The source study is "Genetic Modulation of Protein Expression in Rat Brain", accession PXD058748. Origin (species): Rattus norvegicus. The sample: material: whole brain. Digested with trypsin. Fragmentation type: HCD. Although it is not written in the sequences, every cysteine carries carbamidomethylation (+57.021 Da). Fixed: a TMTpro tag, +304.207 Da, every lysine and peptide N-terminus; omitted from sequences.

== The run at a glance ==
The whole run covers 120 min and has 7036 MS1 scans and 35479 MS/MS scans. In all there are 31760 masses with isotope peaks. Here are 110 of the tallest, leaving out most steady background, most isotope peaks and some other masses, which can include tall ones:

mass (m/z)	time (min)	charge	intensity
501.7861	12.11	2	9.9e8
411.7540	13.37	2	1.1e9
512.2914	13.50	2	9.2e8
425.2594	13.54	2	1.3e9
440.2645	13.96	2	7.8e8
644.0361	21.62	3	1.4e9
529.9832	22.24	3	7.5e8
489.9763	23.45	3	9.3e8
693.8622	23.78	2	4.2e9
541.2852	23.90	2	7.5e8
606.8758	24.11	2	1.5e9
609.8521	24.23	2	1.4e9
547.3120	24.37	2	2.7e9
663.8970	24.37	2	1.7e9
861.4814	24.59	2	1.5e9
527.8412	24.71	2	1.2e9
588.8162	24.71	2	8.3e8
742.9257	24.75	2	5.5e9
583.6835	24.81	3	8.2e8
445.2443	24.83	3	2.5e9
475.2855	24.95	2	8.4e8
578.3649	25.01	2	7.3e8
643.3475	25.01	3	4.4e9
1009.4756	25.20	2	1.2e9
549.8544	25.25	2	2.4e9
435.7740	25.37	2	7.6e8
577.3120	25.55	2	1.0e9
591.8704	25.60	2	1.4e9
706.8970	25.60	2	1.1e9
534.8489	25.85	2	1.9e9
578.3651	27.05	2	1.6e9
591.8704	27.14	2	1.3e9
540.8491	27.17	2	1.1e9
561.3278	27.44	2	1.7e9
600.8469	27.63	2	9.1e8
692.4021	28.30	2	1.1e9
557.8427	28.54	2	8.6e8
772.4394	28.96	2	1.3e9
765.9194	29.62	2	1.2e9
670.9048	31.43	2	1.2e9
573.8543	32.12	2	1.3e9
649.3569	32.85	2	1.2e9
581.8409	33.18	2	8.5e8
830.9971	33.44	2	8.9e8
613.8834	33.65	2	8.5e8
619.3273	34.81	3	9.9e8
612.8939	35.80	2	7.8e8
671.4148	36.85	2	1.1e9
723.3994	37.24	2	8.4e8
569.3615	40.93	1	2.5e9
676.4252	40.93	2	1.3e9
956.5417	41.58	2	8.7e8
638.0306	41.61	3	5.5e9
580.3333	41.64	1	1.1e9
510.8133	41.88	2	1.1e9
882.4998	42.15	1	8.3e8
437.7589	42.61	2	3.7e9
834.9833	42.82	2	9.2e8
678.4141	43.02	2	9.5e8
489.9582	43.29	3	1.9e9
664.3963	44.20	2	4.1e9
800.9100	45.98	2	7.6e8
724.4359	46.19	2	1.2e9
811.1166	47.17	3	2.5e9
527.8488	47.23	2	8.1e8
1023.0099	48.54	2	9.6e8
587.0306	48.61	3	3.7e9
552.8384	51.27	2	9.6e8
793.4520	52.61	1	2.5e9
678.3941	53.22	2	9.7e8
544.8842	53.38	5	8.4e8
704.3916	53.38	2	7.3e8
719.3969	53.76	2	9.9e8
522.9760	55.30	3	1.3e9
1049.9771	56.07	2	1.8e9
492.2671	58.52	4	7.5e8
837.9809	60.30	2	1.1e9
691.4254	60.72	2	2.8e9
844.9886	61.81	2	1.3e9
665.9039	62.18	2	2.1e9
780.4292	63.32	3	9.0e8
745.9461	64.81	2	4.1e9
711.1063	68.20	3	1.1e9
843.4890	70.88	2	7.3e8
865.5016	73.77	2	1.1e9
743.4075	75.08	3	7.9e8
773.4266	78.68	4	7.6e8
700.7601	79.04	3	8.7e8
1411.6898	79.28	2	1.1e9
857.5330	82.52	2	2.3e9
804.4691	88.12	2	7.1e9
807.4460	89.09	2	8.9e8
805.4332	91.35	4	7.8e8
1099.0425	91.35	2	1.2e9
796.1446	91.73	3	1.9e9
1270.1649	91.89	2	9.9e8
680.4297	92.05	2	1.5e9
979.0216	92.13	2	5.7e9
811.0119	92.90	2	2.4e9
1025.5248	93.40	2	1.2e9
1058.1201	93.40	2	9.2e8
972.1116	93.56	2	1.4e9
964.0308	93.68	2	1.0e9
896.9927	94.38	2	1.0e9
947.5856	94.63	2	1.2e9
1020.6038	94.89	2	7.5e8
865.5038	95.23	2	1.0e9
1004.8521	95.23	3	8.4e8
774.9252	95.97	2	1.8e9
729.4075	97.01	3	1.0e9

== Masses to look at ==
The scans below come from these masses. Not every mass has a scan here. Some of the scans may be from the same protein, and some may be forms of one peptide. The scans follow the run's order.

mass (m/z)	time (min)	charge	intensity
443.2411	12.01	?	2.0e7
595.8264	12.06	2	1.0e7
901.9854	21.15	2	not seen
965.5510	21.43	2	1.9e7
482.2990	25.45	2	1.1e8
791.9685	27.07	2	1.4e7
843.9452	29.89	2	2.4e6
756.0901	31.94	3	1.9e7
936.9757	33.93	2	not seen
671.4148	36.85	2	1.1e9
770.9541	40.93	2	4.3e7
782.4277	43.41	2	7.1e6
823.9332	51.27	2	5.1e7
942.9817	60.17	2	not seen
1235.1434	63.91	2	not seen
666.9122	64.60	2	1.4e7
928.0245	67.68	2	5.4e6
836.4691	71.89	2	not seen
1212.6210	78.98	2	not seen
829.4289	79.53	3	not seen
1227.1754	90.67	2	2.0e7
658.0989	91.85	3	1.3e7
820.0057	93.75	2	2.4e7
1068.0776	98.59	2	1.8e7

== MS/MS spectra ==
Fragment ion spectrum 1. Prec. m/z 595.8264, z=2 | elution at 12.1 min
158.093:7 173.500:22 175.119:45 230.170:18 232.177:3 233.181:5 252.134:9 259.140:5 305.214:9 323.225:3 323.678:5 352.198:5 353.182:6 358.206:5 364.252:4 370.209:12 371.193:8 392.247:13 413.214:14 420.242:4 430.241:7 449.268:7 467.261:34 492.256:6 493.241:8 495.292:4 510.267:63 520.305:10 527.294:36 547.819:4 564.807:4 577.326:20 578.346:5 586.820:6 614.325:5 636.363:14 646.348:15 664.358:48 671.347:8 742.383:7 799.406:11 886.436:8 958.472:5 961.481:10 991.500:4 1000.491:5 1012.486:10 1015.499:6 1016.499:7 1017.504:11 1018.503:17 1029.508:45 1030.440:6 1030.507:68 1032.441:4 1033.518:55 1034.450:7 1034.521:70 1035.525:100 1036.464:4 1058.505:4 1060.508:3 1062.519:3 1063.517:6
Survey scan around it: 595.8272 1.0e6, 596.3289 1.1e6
Shortlist: {"SGAGSPPGTR": 0.99}
Protein: Serine/arginine repetitive matrix 2 (Srrm2, A0A8I6A2Y2)
Ions assigned:
- 175.119: y1
- 430.241: y4
- 527.294: y5
- 614.325: y6
- 671.347: y7
- 742.383: y8
- 799.406: y9
- 392.247: b1
- 449.268: b2
- 520.305: b3
- 577.326: b4
- 664.358: b5
- 158.093: y1-NH3
- 259.140: y2-NH3
- 413.214: y4-NH3
- 510.267: y5-NH3
- 646.348: b5-H2O
- 364.252: a1
- 636.363: a5
- 586.820: parent-H2O++
- 252.134: int. PPG
- 353.182: int. PPGT
- 305.214: intact tag

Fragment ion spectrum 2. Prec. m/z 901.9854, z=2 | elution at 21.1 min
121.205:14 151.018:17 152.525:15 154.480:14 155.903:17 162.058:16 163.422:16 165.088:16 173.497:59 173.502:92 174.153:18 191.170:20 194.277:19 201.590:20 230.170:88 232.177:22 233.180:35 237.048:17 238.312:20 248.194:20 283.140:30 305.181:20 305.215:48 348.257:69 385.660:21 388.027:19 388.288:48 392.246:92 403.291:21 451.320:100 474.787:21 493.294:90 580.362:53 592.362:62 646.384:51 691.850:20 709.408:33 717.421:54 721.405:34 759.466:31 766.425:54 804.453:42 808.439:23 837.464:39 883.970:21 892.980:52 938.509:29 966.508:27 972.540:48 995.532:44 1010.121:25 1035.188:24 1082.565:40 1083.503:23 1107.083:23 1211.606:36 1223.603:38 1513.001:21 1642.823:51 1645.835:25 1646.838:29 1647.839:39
Shortlist: {"STVESGTAGEEK": 0.99}
Protein: Zinc finger and BTB domain containing 1 (Zbtb1, Q672J3)
Ions assigned:
- 451.320: y1
- 580.362: y2
- 709.408: y3
- 766.425: y4
- 837.464: y5
- 938.509: y6
- 995.532: y7
- 1082.565: y8
- 1211.606: y9
- 392.246: b1
- 493.294: b2
- 592.362: b3
- 721.405: b4
- 808.439: b5
- 966.508: b7
- 1223.603: b10
- 892.980: parent-H2O++
- 305.215: intact tag

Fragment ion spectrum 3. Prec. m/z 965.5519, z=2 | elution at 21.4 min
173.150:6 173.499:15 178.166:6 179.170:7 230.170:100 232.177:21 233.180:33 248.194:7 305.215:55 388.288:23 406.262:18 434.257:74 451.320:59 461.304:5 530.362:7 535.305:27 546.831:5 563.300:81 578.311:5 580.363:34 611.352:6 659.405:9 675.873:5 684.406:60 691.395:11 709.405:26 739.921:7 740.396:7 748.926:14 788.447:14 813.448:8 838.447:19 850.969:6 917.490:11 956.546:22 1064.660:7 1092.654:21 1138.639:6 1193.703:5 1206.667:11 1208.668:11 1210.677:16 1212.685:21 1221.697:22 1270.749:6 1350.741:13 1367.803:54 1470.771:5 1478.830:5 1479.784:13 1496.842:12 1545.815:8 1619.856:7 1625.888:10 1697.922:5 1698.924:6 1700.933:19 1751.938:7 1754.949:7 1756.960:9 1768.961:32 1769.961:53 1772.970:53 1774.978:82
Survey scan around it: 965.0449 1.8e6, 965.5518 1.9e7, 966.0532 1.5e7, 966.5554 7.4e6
Shortlist: {"EEPKEEEK": 0.99}
Protein: Synaptotagmin-1 (Syt1, P21707)
Ions assigned:
- 451.320: y1
- 580.363: y2
- 709.405: y3
- 838.447: y4
- 1270.749: y5
- 1367.803: y6
- 684.406: y6++
- 1496.842: y7
- 748.926: y7++
- 434.257: b1
- 563.300: b2
- 1092.654: b4
- 546.831: b4++
- 1221.697: b5
- 611.352: b5++
- 1350.741: b6
- 675.873: b6++
- 1479.784: b7
- 740.396: b7++
- 691.395: y3-H2O
- 1478.830: y7-H2O
- 739.921: y7-H2O++
- 406.262: a1
- 535.305: a2
- 1064.660: a4
- 1193.703: a5
- 956.546: parent-H2O++
- 530.362: int. PK
- 659.405: int. EPK
- 788.447: int. EPKE
- 917.490: int. PKEEE
- 305.215: intact tag

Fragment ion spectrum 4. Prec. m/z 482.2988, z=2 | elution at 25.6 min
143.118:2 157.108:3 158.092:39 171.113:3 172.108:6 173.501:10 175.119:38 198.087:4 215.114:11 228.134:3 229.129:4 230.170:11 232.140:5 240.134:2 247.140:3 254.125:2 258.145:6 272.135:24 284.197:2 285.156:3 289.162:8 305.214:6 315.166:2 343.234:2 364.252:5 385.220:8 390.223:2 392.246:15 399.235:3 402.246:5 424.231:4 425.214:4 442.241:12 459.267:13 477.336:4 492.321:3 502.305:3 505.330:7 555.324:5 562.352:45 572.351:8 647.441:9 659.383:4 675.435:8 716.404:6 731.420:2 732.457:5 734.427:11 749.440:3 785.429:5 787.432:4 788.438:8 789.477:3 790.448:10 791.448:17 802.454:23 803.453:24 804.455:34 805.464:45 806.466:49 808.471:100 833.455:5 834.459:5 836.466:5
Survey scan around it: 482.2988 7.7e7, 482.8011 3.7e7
Shortlist: {"SLGLGGR": 0.99}
Protein: Microtubule-associated protein 2 (Map2, P15146)
Ions assigned:
- 175.119: y1
- 232.140: y2
- 289.162: y3
- 402.246: y4
- 459.267: y5
- 572.351: y6
- 392.246: b1
- 505.330: b2
- 562.352: b3
- 675.435: b4
- 732.457: b5
- 789.477: b6
- 157.108: y1-H2O
- 158.092: y1-NH3
- 215.114: y2-NH3
- 272.135: y3-NH3
- 385.220: y4-NH3
- 442.241: y5-NH3
- 555.324: y6-NH3
- 364.252: a1
- 477.336: a2
- 647.441: a4
- 228.134: int. GLG
- 284.197: int. LGL
- 285.156: int. GLGG
- 305.214: intact tag

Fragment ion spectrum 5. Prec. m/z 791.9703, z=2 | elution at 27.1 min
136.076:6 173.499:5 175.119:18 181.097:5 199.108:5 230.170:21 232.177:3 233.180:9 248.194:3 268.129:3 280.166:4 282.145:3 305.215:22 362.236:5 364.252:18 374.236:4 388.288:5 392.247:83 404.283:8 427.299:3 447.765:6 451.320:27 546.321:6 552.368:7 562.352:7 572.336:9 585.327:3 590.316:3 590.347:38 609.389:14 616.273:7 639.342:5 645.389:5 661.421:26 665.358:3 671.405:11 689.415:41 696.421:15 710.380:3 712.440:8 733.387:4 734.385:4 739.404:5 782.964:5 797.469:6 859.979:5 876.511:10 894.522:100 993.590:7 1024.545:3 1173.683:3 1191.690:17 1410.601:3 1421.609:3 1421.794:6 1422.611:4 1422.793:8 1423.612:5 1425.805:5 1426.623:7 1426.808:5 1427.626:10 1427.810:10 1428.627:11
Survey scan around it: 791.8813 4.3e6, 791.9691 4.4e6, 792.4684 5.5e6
Shortlist: {"SPTVPTSGTK": 0.99}
Protein: Calmodulin-regulated spectrin-associated protein 1 (Camsap1, D3Z8E6)
Ions assigned:
- 451.320: y1
- 552.368: y2
- 609.389: y3
- 696.421: y4
- 797.469: y5
- 894.522: y6
- 447.765: y6++
- 993.590: y7
- 1191.690: y9
- 392.247: b1
- 590.347: b3
- 689.415: b4
- 876.511: y6-H2O
- 1173.683: y9-H2O
- 572.336: b3-H2O
- 671.405: b4-H2O
- 364.252: a1
- 562.352: a3
- 661.421: a4
- 782.964: parent-H2O++
- 181.097: int. PT-H2O
- 199.108: int. PT
- 305.215: intact tag

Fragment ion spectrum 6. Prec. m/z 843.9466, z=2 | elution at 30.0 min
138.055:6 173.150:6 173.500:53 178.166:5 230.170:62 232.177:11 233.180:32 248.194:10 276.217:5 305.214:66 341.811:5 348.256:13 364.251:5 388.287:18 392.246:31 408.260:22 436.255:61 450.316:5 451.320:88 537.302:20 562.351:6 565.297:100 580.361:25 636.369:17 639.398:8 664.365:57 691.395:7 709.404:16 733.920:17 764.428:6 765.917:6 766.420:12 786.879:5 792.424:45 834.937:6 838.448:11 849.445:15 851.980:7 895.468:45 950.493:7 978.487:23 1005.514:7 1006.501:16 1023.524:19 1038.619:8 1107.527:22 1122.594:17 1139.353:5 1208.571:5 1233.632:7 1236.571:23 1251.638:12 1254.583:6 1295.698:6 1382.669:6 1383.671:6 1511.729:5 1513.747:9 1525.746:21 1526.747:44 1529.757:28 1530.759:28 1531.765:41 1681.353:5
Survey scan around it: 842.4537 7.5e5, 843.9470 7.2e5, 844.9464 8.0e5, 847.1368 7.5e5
Shortlist: {"MEVQGEEEK": 0.99}
Protein: Peroxisomal membrane protein PEX14 (Pex14, Q642G4)
Ions assigned:
- 451.320: y1
- 580.361: y2
- 709.404: y3
- 838.448: y4
- 895.468: y5
- 1023.524: y6
- 1122.594: y7
- 1251.638: y8
- 436.255: b1
- 565.297: b2
- 664.365: b3
- 792.424: b4
- 849.445: b5
- 978.487: b6
- 1107.527: b7
- 1236.571: b8
- 562.351: y2-H2O
- 691.395: y3-H2O
- 1005.514: y6-H2O
- 1006.501: y6-NH3
- 1233.632: y8-H2O
- 408.260: a1
- 537.302: a2
- 636.369: a3
- 764.428: a4
- 950.493: a6
- 1208.571: a8
- 834.937: parent-H2O++
- 305.214: intact tag

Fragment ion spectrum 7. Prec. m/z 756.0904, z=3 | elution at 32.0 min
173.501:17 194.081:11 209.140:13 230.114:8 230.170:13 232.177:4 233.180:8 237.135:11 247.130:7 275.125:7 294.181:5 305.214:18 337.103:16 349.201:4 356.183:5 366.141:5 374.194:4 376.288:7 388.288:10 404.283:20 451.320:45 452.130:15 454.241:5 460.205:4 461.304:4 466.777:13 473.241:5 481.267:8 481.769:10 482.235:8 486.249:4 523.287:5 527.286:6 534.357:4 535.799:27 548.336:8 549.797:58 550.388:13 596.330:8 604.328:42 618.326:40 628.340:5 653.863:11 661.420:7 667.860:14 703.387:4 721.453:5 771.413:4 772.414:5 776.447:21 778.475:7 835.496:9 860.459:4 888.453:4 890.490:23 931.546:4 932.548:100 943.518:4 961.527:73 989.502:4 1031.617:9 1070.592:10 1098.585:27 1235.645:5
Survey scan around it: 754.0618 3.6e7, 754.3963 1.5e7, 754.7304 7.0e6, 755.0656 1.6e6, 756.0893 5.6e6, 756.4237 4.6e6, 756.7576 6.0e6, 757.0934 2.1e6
Shortlist: {"VGSLDNAHHVPGGGNVK": 0.99}
Protein: Microtubule-associated protein 2 (Map2, P15146)
Ions assigned:
- 451.320: y1
- 550.388: y2
- 721.453: y4
- 778.475: y5
- 835.496: y6
- 932.548: y7
- 466.777: y7++
- 1031.617: y8
- 404.283: b1
- 461.304: b2
- 548.336: b3
- 661.420: b4
- 776.447: b5
- 890.490: b6
- 961.527: b7
- 1098.585: b8
- 549.797: b8++
- 1235.645: b9
- 618.326: b9++
- 667.860: b10++
- 943.518: b7-H2O
- 376.288: a1
- 1070.592: a8
- 209.140: int. HV-CO
- 237.135: int. HV
- 247.130: int. HH-CO
- 275.125: int. HH
- 374.194: int. HHV
- 460.205: int. NAHH
- 482.235: int. PGGGNV
- 305.214: intact tag

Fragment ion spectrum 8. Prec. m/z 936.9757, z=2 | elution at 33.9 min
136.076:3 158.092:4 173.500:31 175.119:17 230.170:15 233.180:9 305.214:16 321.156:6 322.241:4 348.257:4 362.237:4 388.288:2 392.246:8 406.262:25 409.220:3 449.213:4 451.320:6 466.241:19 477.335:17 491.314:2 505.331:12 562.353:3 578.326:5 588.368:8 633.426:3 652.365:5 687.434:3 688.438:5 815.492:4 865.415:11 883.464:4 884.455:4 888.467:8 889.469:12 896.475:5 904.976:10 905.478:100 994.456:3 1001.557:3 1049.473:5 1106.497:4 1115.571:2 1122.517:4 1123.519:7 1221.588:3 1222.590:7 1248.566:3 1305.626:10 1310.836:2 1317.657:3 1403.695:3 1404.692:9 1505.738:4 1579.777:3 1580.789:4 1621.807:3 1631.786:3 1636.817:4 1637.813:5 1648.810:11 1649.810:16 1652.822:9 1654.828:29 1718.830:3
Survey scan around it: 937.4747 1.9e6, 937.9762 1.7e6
Shortlist: {"TVM(ox)VQEGNVEGAYR": 0.99}
Protein: Mitochondrial ribosomal protein S21 (Predicted), isoform CRA_a (Mrps21, F7FNX8)
Ions assigned:
- 175.119: y1
- 409.220: y3
- 466.241: y4
- 865.415: y8
- 994.456: y9
- 1122.517: y10
- 1221.588: y11
- 406.262: b1
- 505.331: b2
- 652.365: b3
- 158.092: y1-NH3
- 321.156: y2-NH3
- 449.213: y4-NH3
- 1403.695: y13-CH4SO
- 588.368: b3-CH4SO
- 687.434: b4-CH4SO
- 815.492: b5-CH4SO
- 1001.557: b7-CH4SO
- 477.335: a2
- 904.976: parent-CH4SO++
- 136.076: immonium Y
- 305.214: intact tag

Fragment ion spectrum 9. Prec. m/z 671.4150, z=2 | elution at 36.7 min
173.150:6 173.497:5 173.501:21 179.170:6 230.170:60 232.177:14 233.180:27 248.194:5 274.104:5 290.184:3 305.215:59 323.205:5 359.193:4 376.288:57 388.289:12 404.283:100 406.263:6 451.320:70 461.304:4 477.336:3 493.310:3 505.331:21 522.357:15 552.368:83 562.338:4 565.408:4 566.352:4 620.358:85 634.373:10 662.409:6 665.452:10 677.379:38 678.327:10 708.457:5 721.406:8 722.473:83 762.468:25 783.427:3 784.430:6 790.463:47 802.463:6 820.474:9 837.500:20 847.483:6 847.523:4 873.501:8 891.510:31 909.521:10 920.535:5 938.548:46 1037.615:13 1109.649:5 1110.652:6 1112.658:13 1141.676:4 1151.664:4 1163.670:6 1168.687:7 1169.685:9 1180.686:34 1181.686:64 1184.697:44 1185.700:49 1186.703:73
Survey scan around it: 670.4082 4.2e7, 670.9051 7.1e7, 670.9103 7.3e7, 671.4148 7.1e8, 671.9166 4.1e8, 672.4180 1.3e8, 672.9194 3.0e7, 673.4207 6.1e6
Shortlist: {"VTDGITK": 0.99}
Protein: Microtubule-associated protein 2 (Map2, P15146)
Ions assigned:
- 451.320: y1
- 552.368: y2
- 665.452: y3
- 722.473: y4
- 837.500: y5
- 938.548: y6
- 404.283: b1
- 505.331: b2
- 620.358: b3
- 677.379: b4
- 790.463: b5
- 891.510: b6
- 820.474: y5-NH3
- 920.535: y6-H2O
- 873.501: b6-H2O
- 376.288: a1
- 477.336: a2
- 762.468: a5
- 662.409: parent-H2O++
- 274.104: int. TDG
- 305.215: intact tag

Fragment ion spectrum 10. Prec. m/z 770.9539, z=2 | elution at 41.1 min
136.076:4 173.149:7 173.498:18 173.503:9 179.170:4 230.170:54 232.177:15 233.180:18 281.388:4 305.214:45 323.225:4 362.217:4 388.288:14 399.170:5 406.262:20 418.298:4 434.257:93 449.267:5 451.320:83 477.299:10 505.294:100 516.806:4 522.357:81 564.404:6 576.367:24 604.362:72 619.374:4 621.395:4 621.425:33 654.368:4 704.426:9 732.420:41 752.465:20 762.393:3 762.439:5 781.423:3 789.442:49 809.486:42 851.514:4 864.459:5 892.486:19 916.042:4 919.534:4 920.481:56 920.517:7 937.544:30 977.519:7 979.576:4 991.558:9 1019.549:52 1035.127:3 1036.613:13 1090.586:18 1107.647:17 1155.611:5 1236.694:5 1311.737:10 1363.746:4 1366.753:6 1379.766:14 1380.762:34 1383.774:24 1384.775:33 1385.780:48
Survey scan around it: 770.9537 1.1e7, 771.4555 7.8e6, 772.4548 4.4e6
Shortlist: {"EAVQGMVAK": 0.99}
Protein: Voltage-dependent calcium channel subunit alpha-2/delta-2 (Cacna2d2, Q8CFG6)
Ions assigned:
- 451.320: y1
- 522.357: y2
- 621.425: y3
- 752.465: y4
- 809.486: y5
- 937.544: y6
- 1036.613: y7
- 1107.647: y8
- 434.257: b1
- 505.294: b2
- 604.362: b3
- 732.420: b4
- 789.442: b5
- 920.481: b6
- 1019.549: b7
- 1090.586: b8
- 920.517: y6-NH3
- 406.262: a1
- 477.299: a2
- 576.367: a3
- 704.426: a4
- 892.486: a6
- 991.558: a7
- 762.439: parent-NH3++
- 305.214: intact tag

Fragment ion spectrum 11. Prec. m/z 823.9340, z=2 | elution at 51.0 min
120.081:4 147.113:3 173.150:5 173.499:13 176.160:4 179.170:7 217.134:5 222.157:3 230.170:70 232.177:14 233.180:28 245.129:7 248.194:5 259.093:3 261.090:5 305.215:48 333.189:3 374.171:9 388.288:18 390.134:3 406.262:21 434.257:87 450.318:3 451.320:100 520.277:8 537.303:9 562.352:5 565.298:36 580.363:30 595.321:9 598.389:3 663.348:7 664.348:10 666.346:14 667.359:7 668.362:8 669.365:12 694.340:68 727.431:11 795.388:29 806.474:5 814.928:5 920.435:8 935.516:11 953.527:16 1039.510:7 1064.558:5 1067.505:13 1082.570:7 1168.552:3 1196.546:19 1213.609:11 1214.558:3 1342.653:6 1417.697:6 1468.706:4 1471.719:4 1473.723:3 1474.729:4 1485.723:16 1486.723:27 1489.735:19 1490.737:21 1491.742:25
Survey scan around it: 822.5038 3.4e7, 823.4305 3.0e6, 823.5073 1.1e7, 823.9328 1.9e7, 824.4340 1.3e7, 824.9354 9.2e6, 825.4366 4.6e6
Shortlist: {"EMEEPFEK": 0.99}
Protein: Adenylosuccinate lyase (Adsl, A6HSY1)
Ions assigned:
- 451.320: y1
- 580.363: y2
- 727.431: y3
- 953.527: y5
- 1082.570: y6
- 1213.609: y7
- 434.257: b1
- 565.298: b2
- 694.340: b3
- 920.435: b5
- 1067.505: b6
- 1196.546: b7
- 562.352: y2-H2O
- 806.474: y4-H2O
- 935.516: y5-H2O
- 1064.558: y6-H2O
- 406.262: a1
- 537.303: a2
- 666.346: a3
- 1039.510: a6
- 1168.552: a7
- 814.928: parent-H2O++
- 217.134: int. PF-CO
- 245.129: int. PF
- 259.093: int. EE
- 261.090: int. ME
- 374.171: int. EPF
- 390.134: int. MEE
- 120.081: immonium F
- 305.215: intact tag

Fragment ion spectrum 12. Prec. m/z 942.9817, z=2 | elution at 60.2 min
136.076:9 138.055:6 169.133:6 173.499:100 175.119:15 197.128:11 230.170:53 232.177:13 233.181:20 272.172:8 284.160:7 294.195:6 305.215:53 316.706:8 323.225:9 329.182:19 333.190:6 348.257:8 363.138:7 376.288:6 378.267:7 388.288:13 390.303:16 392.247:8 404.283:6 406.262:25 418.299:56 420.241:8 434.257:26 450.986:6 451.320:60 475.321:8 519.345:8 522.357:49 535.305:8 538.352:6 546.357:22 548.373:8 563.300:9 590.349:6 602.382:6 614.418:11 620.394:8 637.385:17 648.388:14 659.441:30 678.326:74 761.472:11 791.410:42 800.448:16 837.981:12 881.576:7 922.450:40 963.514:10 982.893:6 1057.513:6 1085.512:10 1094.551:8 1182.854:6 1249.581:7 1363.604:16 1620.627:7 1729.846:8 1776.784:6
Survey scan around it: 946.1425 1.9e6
Shortlist: {"EEDIMYYDAK": 0.99}
Protein: Voltage-dependent calcium channel subunit alpha-2/delta-2 (Cacna2d2, Q8CFG6)
Ions assigned:
- 451.320: y1
- 522.357: y2
- 637.385: y3
- 800.448: y4
- 963.514: y5
- 1094.551: y6
- 434.257: b1
- 563.300: b2
- 678.326: b3
- 791.410: b4
- 922.450: b5
- 1085.512: b6
- 1363.604: b8
- 406.262: a1
- 535.305: a2
- 1057.513: a6
- 136.076: immonium Y
- 305.215: intact tag

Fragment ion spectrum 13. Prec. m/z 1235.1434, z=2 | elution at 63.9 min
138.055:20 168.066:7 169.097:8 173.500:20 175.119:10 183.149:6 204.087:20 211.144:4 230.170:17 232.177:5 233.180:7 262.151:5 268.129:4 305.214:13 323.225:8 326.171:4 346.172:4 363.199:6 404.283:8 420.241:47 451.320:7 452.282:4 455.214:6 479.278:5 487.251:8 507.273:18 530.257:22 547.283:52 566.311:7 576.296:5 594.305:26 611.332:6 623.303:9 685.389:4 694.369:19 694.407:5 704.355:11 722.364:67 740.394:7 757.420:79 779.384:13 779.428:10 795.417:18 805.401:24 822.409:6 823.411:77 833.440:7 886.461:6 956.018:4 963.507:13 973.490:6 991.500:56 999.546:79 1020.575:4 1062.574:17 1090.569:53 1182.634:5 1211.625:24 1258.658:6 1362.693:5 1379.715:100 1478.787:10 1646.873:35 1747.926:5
Shortlist: {"DSSQTPAVPAPDLEPIPSTSR": 0.99}
Protein: Multiple PDZ domain protein (Mpdz, O55164)
Ions assigned:
- 175.119: y1
- 262.151: y2
- 363.199: y3
- 547.283: y5
- 757.420: y7
- 886.461: y8
- 999.546: y9
- 1211.625: y11
- 1379.715: y13
- 1478.787: y14
- 1646.873: y16
- 1747.926: y17
- 420.241: b1
- 507.273: b2
- 594.305: b3
- 722.364: b4
- 823.411: b5
- 991.500: b7
- 1090.569: b8
- 1258.658: b10
- 346.172: y3-NH3
- 530.257: y5-NH3
- 740.394: y7-NH3
- 1362.693: y13-NH3
- 576.296: b3-H2O
- 704.355: b4-H2O
- 805.401: b5-H2O
- 973.490: b7-H2O
- 479.278: a2
- 566.311: a3
- 694.369: a4
- 795.417: a5
- 963.507: a7
- 1062.574: a8
- 169.097: int. PA
- 183.149: int. PI-CO
- 211.144: int. PI
- 326.171: int. PDL
- 455.214: int. PDLE
- 623.303: int. PAPDLE
- 305.214: intact tag

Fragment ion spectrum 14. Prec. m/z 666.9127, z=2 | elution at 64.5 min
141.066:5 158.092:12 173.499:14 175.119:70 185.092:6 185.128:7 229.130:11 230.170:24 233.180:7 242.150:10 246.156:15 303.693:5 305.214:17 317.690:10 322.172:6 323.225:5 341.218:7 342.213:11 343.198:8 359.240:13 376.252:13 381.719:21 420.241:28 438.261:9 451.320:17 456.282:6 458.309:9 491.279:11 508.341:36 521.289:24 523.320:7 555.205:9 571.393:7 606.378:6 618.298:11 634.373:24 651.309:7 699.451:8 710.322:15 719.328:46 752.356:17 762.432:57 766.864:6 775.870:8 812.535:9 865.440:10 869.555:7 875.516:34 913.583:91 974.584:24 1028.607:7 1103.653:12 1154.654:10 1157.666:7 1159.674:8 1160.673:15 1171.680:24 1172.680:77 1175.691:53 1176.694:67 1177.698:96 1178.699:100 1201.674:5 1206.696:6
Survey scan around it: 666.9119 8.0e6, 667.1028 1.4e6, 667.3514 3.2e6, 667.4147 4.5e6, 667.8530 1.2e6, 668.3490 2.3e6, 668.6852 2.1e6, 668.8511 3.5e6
Shortlist: {"DTIQLVIAR": 0.99}
Protein: Multiple PDZ domain protein (Mpdz, O55164)
Ions assigned:
- 175.119: y1
- 246.156: y2
- 359.240: y3
- 458.309: y4
- 571.393: y5
- 699.451: y6
- 812.535: y7
- 913.583: y8
- 420.241: b1
- 521.289: b2
- 634.373: b3
- 762.432: b4
- 875.516: b5
- 974.584: b6
- 158.092: y1-NH3
- 229.130: y2-NH3
- 342.213: y3-NH3
- 606.378: a3
- 341.218: int. QLV
- 343.198: int. TIQ
- 456.282: int. TIQL
- 305.214: intact tag

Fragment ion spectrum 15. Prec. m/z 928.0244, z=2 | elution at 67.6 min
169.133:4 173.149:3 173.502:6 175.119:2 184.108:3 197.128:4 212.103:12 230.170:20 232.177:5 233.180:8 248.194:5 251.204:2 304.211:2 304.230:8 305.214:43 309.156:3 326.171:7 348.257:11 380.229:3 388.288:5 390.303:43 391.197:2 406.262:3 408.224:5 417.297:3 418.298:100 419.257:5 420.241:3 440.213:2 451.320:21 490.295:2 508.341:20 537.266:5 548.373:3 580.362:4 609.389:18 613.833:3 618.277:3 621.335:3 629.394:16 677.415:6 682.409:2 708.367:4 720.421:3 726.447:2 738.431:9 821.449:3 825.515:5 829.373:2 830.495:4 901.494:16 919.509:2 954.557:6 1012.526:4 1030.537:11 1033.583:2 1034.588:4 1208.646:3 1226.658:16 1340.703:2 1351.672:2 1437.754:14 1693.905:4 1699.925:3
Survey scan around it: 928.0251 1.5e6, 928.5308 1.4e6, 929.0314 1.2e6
Shortlist: {"LPNPVEYETGK": 0.99}
Protein: BMP/retinoic acid-inducible neural-specific protein 2 (Brinp2, Q8K1M8)
Ions assigned:
- 451.320: y1
- 508.341: y2
- 609.389: y3
- 738.431: y4
- 901.494: y5
- 1030.537: y6
- 1226.658: y8
- 613.833: y8++
- 1340.703: y9
- 1437.754: y10
- 418.298: b1
- 629.394: b3
- 726.447: b4
- 825.515: b5
- 954.557: b6
- 720.421: y4-H2O
- 1012.526: y6-H2O
- 1208.646: y8-H2O
- 390.303: a1
- 919.509: parent-NH3++
- 169.133: int. PV-CO
- 184.108: int. PN-CO
- 197.128: int. PV
- 212.103: int. PN
- 309.156: int. PNP
- 326.171: int. PVE
- 408.224: int. PNPV
- 440.213: int. NPVE
- 537.266: int. PNPVE
- 618.277: int. PVEYE
- 305.214: intact tag

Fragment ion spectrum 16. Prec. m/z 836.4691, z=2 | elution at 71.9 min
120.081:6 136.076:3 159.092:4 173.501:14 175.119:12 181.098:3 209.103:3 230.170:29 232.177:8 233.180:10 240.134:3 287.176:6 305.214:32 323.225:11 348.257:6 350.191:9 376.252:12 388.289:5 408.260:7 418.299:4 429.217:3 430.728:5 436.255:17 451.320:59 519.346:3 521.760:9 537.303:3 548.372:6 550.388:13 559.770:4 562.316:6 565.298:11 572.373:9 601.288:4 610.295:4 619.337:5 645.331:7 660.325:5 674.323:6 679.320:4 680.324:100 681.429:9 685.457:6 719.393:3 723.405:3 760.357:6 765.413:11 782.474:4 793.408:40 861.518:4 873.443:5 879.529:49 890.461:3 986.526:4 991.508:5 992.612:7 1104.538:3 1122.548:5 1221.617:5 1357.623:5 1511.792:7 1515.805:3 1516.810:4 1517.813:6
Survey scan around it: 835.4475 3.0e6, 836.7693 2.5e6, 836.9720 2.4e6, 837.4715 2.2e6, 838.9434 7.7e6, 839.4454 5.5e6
Shortlist: {"MEDIPTMVK": 0.99}
Protein: Urea transporter 1 (Slc14a1, P97689)
Ions assigned:
- 451.320: y1
- 550.388: y2
- 681.429: y3
- 782.474: y4
- 879.529: y5
- 992.612: y6
- 436.255: b1
- 565.298: b2
- 680.324: b3
- 793.408: b4
- 890.461: b5
- 991.508: b6
- 1122.548: b7
- 1221.617: b8
- 861.518: y5-H2O
- 1104.538: b7-H2O
- 408.260: a1
- 537.303: a2
- 765.413: a4
- 429.217: int. PTMV
- 305.214: intact tag

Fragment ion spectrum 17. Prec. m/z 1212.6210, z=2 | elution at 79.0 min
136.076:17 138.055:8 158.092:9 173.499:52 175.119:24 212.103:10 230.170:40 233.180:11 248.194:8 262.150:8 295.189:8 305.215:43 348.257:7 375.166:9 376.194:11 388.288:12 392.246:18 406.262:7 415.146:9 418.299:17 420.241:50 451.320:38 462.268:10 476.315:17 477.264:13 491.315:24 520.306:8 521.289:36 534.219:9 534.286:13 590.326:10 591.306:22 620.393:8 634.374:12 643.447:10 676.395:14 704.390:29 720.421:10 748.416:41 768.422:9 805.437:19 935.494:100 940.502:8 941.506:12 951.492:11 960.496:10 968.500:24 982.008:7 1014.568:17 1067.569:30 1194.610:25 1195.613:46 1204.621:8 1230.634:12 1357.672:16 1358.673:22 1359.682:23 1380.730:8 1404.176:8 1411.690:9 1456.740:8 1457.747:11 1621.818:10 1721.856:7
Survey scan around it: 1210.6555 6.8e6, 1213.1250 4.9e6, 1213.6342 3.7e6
Shortlist: {"DGGGLTYVYPGTSYVTLGGSR": 0.99}
Protein: D-aspartate oxidase (Ddo, D3ZDM7)
Ions assigned:
- 175.119: y1
- 262.150: y2
- 376.194: y4
- 590.326: y6
- 1194.610: y12
- 1357.672: y13
- 1456.740: y14
- 420.241: b1
- 477.264: b2
- 534.286: b3
- 591.306: b4
- 704.390: b5
- 805.437: b6
- 968.500: b7
- 1067.569: b8
- 1230.634: b9
- 158.092: y1-NH3
- 392.246: a1
- 676.395: a5
- 940.502: a7
- 136.076: immonium Y
- 305.215: intact tag
- 1358.673: y13 isotope
- 1359.682: y13 2nd isotope
- 1457.747: y14 isotope

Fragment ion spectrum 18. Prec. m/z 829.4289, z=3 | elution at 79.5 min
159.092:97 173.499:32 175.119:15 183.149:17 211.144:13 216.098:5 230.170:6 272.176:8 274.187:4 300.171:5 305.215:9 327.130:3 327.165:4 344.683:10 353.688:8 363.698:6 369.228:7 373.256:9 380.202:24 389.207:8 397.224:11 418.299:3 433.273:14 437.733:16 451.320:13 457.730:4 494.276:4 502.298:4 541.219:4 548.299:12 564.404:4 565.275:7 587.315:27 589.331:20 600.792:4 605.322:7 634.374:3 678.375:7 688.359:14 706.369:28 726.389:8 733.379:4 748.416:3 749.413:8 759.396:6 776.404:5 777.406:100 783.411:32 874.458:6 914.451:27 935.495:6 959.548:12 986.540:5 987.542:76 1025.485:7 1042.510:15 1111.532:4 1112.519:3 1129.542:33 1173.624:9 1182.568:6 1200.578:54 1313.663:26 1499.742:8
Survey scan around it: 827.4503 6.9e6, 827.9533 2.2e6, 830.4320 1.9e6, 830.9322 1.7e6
Shortlist: {"QDGTAPLWIASQMGHSEVVR": 0.99}
Protein: Ankyrin repeat domain 29 (Ankrd29, A0A8I6A693)
Ions assigned:
- 175.119: y1
- 274.187: y2
- 373.256: y3
- 502.298: y4
- 589.331: y5
- 726.389: y6
- 363.698: y6++
- 783.411: y7
- 914.451: y8
- 457.730: y8++
- 1042.510: y9
- 1129.542: y10
- 565.275: y10++
- 1200.578: y11
- 600.792: y11++
- 1313.663: y12
- 1499.742: y13
- 433.273: b1
- 548.299: b2
- 605.322: b3
- 706.369: b4
- 777.406: b5
- 874.458: b6
- 987.542: b7
- 1173.624: b8
- 1025.485: y9-NH3
- 1111.532: y10-H2O
- 1112.519: y10-NH3
- 1182.568: y11-H2O
- 587.315: b3-H2O
- 688.359: b4-H2O
- 759.396: b5-H2O
- 678.375: a4
- 749.413: a5
- 959.548: a7
- 183.149: int. PL-CO
- 211.144: int. PL
- 216.098: int. SQ
- 272.176: int. LW-CO
- 300.171: int. LW
- 327.165: int. GTAP
- 397.224: int. PLW
- 159.092: immonium W
- 305.215: intact tag

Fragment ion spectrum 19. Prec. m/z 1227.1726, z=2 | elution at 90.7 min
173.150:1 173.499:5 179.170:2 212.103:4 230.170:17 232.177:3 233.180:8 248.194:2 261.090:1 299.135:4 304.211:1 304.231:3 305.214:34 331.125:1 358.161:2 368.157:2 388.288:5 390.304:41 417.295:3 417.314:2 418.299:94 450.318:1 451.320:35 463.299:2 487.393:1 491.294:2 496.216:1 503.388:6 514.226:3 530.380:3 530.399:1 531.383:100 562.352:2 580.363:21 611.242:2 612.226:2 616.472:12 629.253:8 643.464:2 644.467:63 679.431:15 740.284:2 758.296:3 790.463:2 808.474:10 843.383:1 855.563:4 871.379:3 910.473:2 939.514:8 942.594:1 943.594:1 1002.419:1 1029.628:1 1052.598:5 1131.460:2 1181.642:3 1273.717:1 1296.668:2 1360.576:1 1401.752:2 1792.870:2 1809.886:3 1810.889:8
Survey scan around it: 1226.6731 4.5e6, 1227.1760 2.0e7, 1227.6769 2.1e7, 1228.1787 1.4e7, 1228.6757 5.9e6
Shortlist: {"ILLPNSSQDELMEVEK": 0.99}
Protein: Serine/arginine repetitive matrix 2 (Srrm2, A0A8I6A2Y2)
Ions assigned:
- 451.320: y1
- 580.363: y2
- 679.431: y3
- 808.474: y4
- 939.514: y5
- 1052.598: y6
- 1181.642: y7
- 1296.668: y8
- 1809.886: y13
- 418.299: b1
- 531.383: b2
- 644.467: b3
- 855.563: b5
- 942.594: b6
- 1029.628: b7
- 1401.752: b10
- 562.352: y2-H2O
- 790.463: y4-H2O
- 1792.870: y13-NH3
- 390.304: a1
- 503.388: a2
- 616.472: a3
- 212.103: int. PN
- 261.090: int. ME
- 299.135: int. PNS
- 331.125: int. SQD
- 358.161: int. DEL
- 514.226: int. PNSSQ
- 629.253: int. PNSSQD
- 305.214: intact tag
- 943.594: b6 isotope

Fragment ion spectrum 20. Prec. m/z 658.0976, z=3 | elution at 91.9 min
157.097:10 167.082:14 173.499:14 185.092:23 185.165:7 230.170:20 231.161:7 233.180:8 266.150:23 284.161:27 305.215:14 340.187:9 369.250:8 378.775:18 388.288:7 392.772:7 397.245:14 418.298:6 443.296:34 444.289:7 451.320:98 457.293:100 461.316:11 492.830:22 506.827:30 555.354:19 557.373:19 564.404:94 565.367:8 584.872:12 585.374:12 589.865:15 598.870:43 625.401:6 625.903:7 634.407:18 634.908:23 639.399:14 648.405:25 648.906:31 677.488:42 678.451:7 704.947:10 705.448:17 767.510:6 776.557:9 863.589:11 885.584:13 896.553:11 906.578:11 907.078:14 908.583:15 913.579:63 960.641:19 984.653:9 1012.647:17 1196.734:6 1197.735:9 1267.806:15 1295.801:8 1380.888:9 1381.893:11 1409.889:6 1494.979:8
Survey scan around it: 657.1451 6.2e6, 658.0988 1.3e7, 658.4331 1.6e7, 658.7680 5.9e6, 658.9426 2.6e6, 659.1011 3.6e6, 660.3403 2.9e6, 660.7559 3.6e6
Shortlist: {"RLPIEVPSVILK": 0.99}
Protein: Family with sequence similarity 120 member C (Fam120c, A0A8I6A052)
Ions assigned:
- 451.320: y1
- 564.404: y2
- 677.488: y3
- 776.557: y4
- 863.589: y5
- 960.641: y6
- 461.316: b1
- 231.161: b1++
- 392.772: b4++
- 913.579: b5
- 457.293: b5++
- 1012.647: b6
- 506.827: b6++
- 555.354: b7++
- 1196.734: b8
- 598.870: b8++
- 1295.801: b9
- 648.405: b9++
- 704.947: b10++
- 1380.888: y10-H2O
- 557.373: b2-NH3
- 767.510: b4-NH3
- 896.553: b5-NH3
- 589.865: b8-H2O++
- 639.399: b9-H2O++
- 885.584: a5
- 984.653: a6
- 1267.806: a9
- 157.097: int. PS-CO
- 167.082: int. PS-H2O
- 185.092: int. PS
- 266.150: int. VPS-H2O
- 284.161: int. VPS
- 340.187: int. PIE
- 397.245: int. PSVI
- 305.215: intact tag
- 648.906: b9++ isotope
- 1197.735: b8 isotope
- 1381.893: y10-H2O isotope

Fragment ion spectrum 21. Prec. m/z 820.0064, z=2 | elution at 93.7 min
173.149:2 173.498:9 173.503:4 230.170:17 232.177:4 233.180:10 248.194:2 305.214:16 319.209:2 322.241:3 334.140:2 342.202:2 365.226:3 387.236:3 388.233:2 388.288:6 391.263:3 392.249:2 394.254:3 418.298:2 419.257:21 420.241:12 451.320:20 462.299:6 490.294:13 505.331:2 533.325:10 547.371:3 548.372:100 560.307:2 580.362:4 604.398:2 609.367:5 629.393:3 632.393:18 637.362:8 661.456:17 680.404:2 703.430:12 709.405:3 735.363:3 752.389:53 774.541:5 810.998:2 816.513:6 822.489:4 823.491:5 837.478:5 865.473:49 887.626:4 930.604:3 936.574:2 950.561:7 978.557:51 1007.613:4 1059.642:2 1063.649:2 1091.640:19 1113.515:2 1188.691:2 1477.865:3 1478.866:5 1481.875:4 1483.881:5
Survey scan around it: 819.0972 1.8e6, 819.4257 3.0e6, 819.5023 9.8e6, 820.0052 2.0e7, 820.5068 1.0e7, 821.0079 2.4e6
Shortlist: {"NAFDLLLPK": 0.99}
Protein: Adenylosuccinate lyase (Adsl, A6HSY1)
Ions assigned:
- 451.320: y1
- 548.372: y2
- 661.456: y3
- 774.541: y4
- 887.626: y5
- 419.257: b1
- 490.294: b2
- 637.362: b3
- 752.389: b4
- 865.473: b5
- 978.557: b6
- 1091.640: b7
- 1188.691: b8
- 735.363: b4-NH3
- 391.263: a1
- 462.299: a2
- 609.367: a3
- 837.478: a5
- 950.561: a6
- 1063.649: a7
- 810.998: parent-H2O++
- 334.140: int. AFD
- 342.202: int. DLL
- 305.214: intact tag
Likely co-fragmented peptide: DLVAILEEK, 2+, precursor 819.50. Ions: b2 533.325, y2 580.362, b3 632.393, b4 703.430, y3 709.405, b5 816.513, y4 822.489

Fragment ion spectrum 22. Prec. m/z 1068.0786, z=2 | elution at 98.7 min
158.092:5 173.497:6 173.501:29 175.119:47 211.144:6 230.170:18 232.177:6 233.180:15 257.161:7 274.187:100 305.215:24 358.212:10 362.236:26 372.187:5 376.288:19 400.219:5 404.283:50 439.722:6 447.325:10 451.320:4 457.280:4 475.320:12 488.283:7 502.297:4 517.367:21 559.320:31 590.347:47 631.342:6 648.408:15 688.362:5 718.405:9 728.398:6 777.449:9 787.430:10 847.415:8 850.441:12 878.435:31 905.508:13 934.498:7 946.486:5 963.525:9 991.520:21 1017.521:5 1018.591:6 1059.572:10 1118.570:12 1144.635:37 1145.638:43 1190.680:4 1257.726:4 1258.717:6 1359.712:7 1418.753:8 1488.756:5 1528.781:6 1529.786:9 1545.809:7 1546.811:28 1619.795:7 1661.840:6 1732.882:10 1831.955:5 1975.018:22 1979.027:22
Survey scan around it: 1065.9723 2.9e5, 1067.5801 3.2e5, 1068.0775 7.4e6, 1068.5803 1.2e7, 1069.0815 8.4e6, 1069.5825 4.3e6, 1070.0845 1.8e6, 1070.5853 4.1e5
Shortlist: {"GIDQCIPLFVEAALER": 0.99}
Protein: Importin 7 (Predicted), isoform CRA_c (Ipo7, A6I801)
Ions assigned:
- 175.119: y1
- 488.283: y4
- 559.320: y5
- 688.362: y6
- 787.430: y7
- 934.498: y8
- 1144.635: y10
- 1257.726: y11
- 1545.809: y13
- 362.236: b1
- 475.320: b2
- 590.347: b3
- 718.405: b4
- 878.435: b5
- 991.520: b6
- 158.092: y1-NH3
- 400.219: y3-NH3
- 1528.781: y13-NH3
- 447.325: a2
- 850.441: a5
- 963.525: a6
- 1059.572: parent-NH3++
- 358.212: int. PLF
- 457.280: int. PLFV
- 305.215: intact tag
- 1145.638: y10 isotope
- 1529.786: y13-NH3 isotope
Likely co-fragmented peptide: VLMEQLTAVSEELDVR, 2+, precursor 1068.58. Ions: y2 274.187, y4 502.297, b2 517.367, y5 631.342, b3 648.408, b4 777.449, y7 847.415, b5 905.508, y8 946.486, y9 1017.521, b6 1018.591, y10 1118.570, b8 1190.680, y12 1359.712, y13 1488.756, y14 1619.795, y15 1732.882

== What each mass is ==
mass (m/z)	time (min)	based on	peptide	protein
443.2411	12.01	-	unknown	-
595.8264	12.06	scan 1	SGAGSPPGTR	Srrm2
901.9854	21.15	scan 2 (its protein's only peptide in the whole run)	STVESGTAGEEK	Zbtb1 (rests on one peptide)
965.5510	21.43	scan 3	EEPKEEEK	Syt1
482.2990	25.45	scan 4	SLGLGGR	Map2
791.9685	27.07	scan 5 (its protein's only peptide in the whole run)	SPTVPTSGTK	Camsap1 (rests on one peptide)
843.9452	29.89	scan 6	MEVQGEEEK	Pex14
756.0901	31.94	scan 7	VGSLDNAHHVPGGGNVK	Map2
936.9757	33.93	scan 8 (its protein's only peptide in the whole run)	TVM(ox)VQEGNVEGAYR	Mrps21 (rests on one peptide)
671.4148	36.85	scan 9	VTDGITK	Map2
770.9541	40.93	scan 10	EAVQGMVAK	Cacna2d2
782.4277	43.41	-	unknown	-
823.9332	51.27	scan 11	EMEEPFEK	Adsl
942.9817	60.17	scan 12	EEDIMYYDAK	Cacna2d2
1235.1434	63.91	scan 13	DSSQTPAVPAPDLEPIPSTSR	Mpdz
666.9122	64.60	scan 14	DTIQLVIAR	Mpdz
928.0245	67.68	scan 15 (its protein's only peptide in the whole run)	LPNPVEYETGK	Brinp2 (rests on one peptide)
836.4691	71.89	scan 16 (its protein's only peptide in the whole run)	MEDIPTMVK	Slc14a1 (rests on one peptide)
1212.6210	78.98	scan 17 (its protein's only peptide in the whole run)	DGGGLTYVYPGTSYVTLGGSR	Ddo (rests on one peptide)
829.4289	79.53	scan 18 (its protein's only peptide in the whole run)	QDGTAPLWIASQMGHSEVVR	Ankrd29 (rests on one peptide)
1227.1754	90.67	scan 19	ILLPNSSQDELMEVEK	Srrm2
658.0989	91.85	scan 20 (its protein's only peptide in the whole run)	RLPIEVPSVILK	Fam120c (rests on one peptide)
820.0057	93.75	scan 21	NAFDLLLPK	Adsl
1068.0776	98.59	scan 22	GIDQCIPLFVEAALER	Ipo7

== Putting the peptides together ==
- Scans 1 and 19: 2 peptides of Serine/arginine repetitive matrix 2 (Srrm2, A0A8I6A2Y2). These scans cover residues 1177-1186 and 1190-1205 of its 2707 residues.
- Scans 4, 7 and 9: 3 peptides of Microtubule-associated protein 2 (Map2, P15146). These scans cover residues 689-695, 1534-1540 and 1774-1790 of its 1861 residues.
- Scans 10 and 12: 2 peptides of Voltage-dependent calcium channel subunit alpha-2/delta-2 (Cacna2d2, Q8CFG6). These scans cover residues 159-168 and 361-369 of its 1157 residues.
- Scans 11 and 21: 2 peptides of Adenylosuccinate lyase (Adsl, A6HSY1). These scans cover residues 126-134 and 277-284 of its 484 residues.
- Scans 13 and 14: 2 peptides of Multiple PDZ domain protein (Mpdz, O55164). These scans cover residues 215-223 and 1570-1590 of its 2054 residues.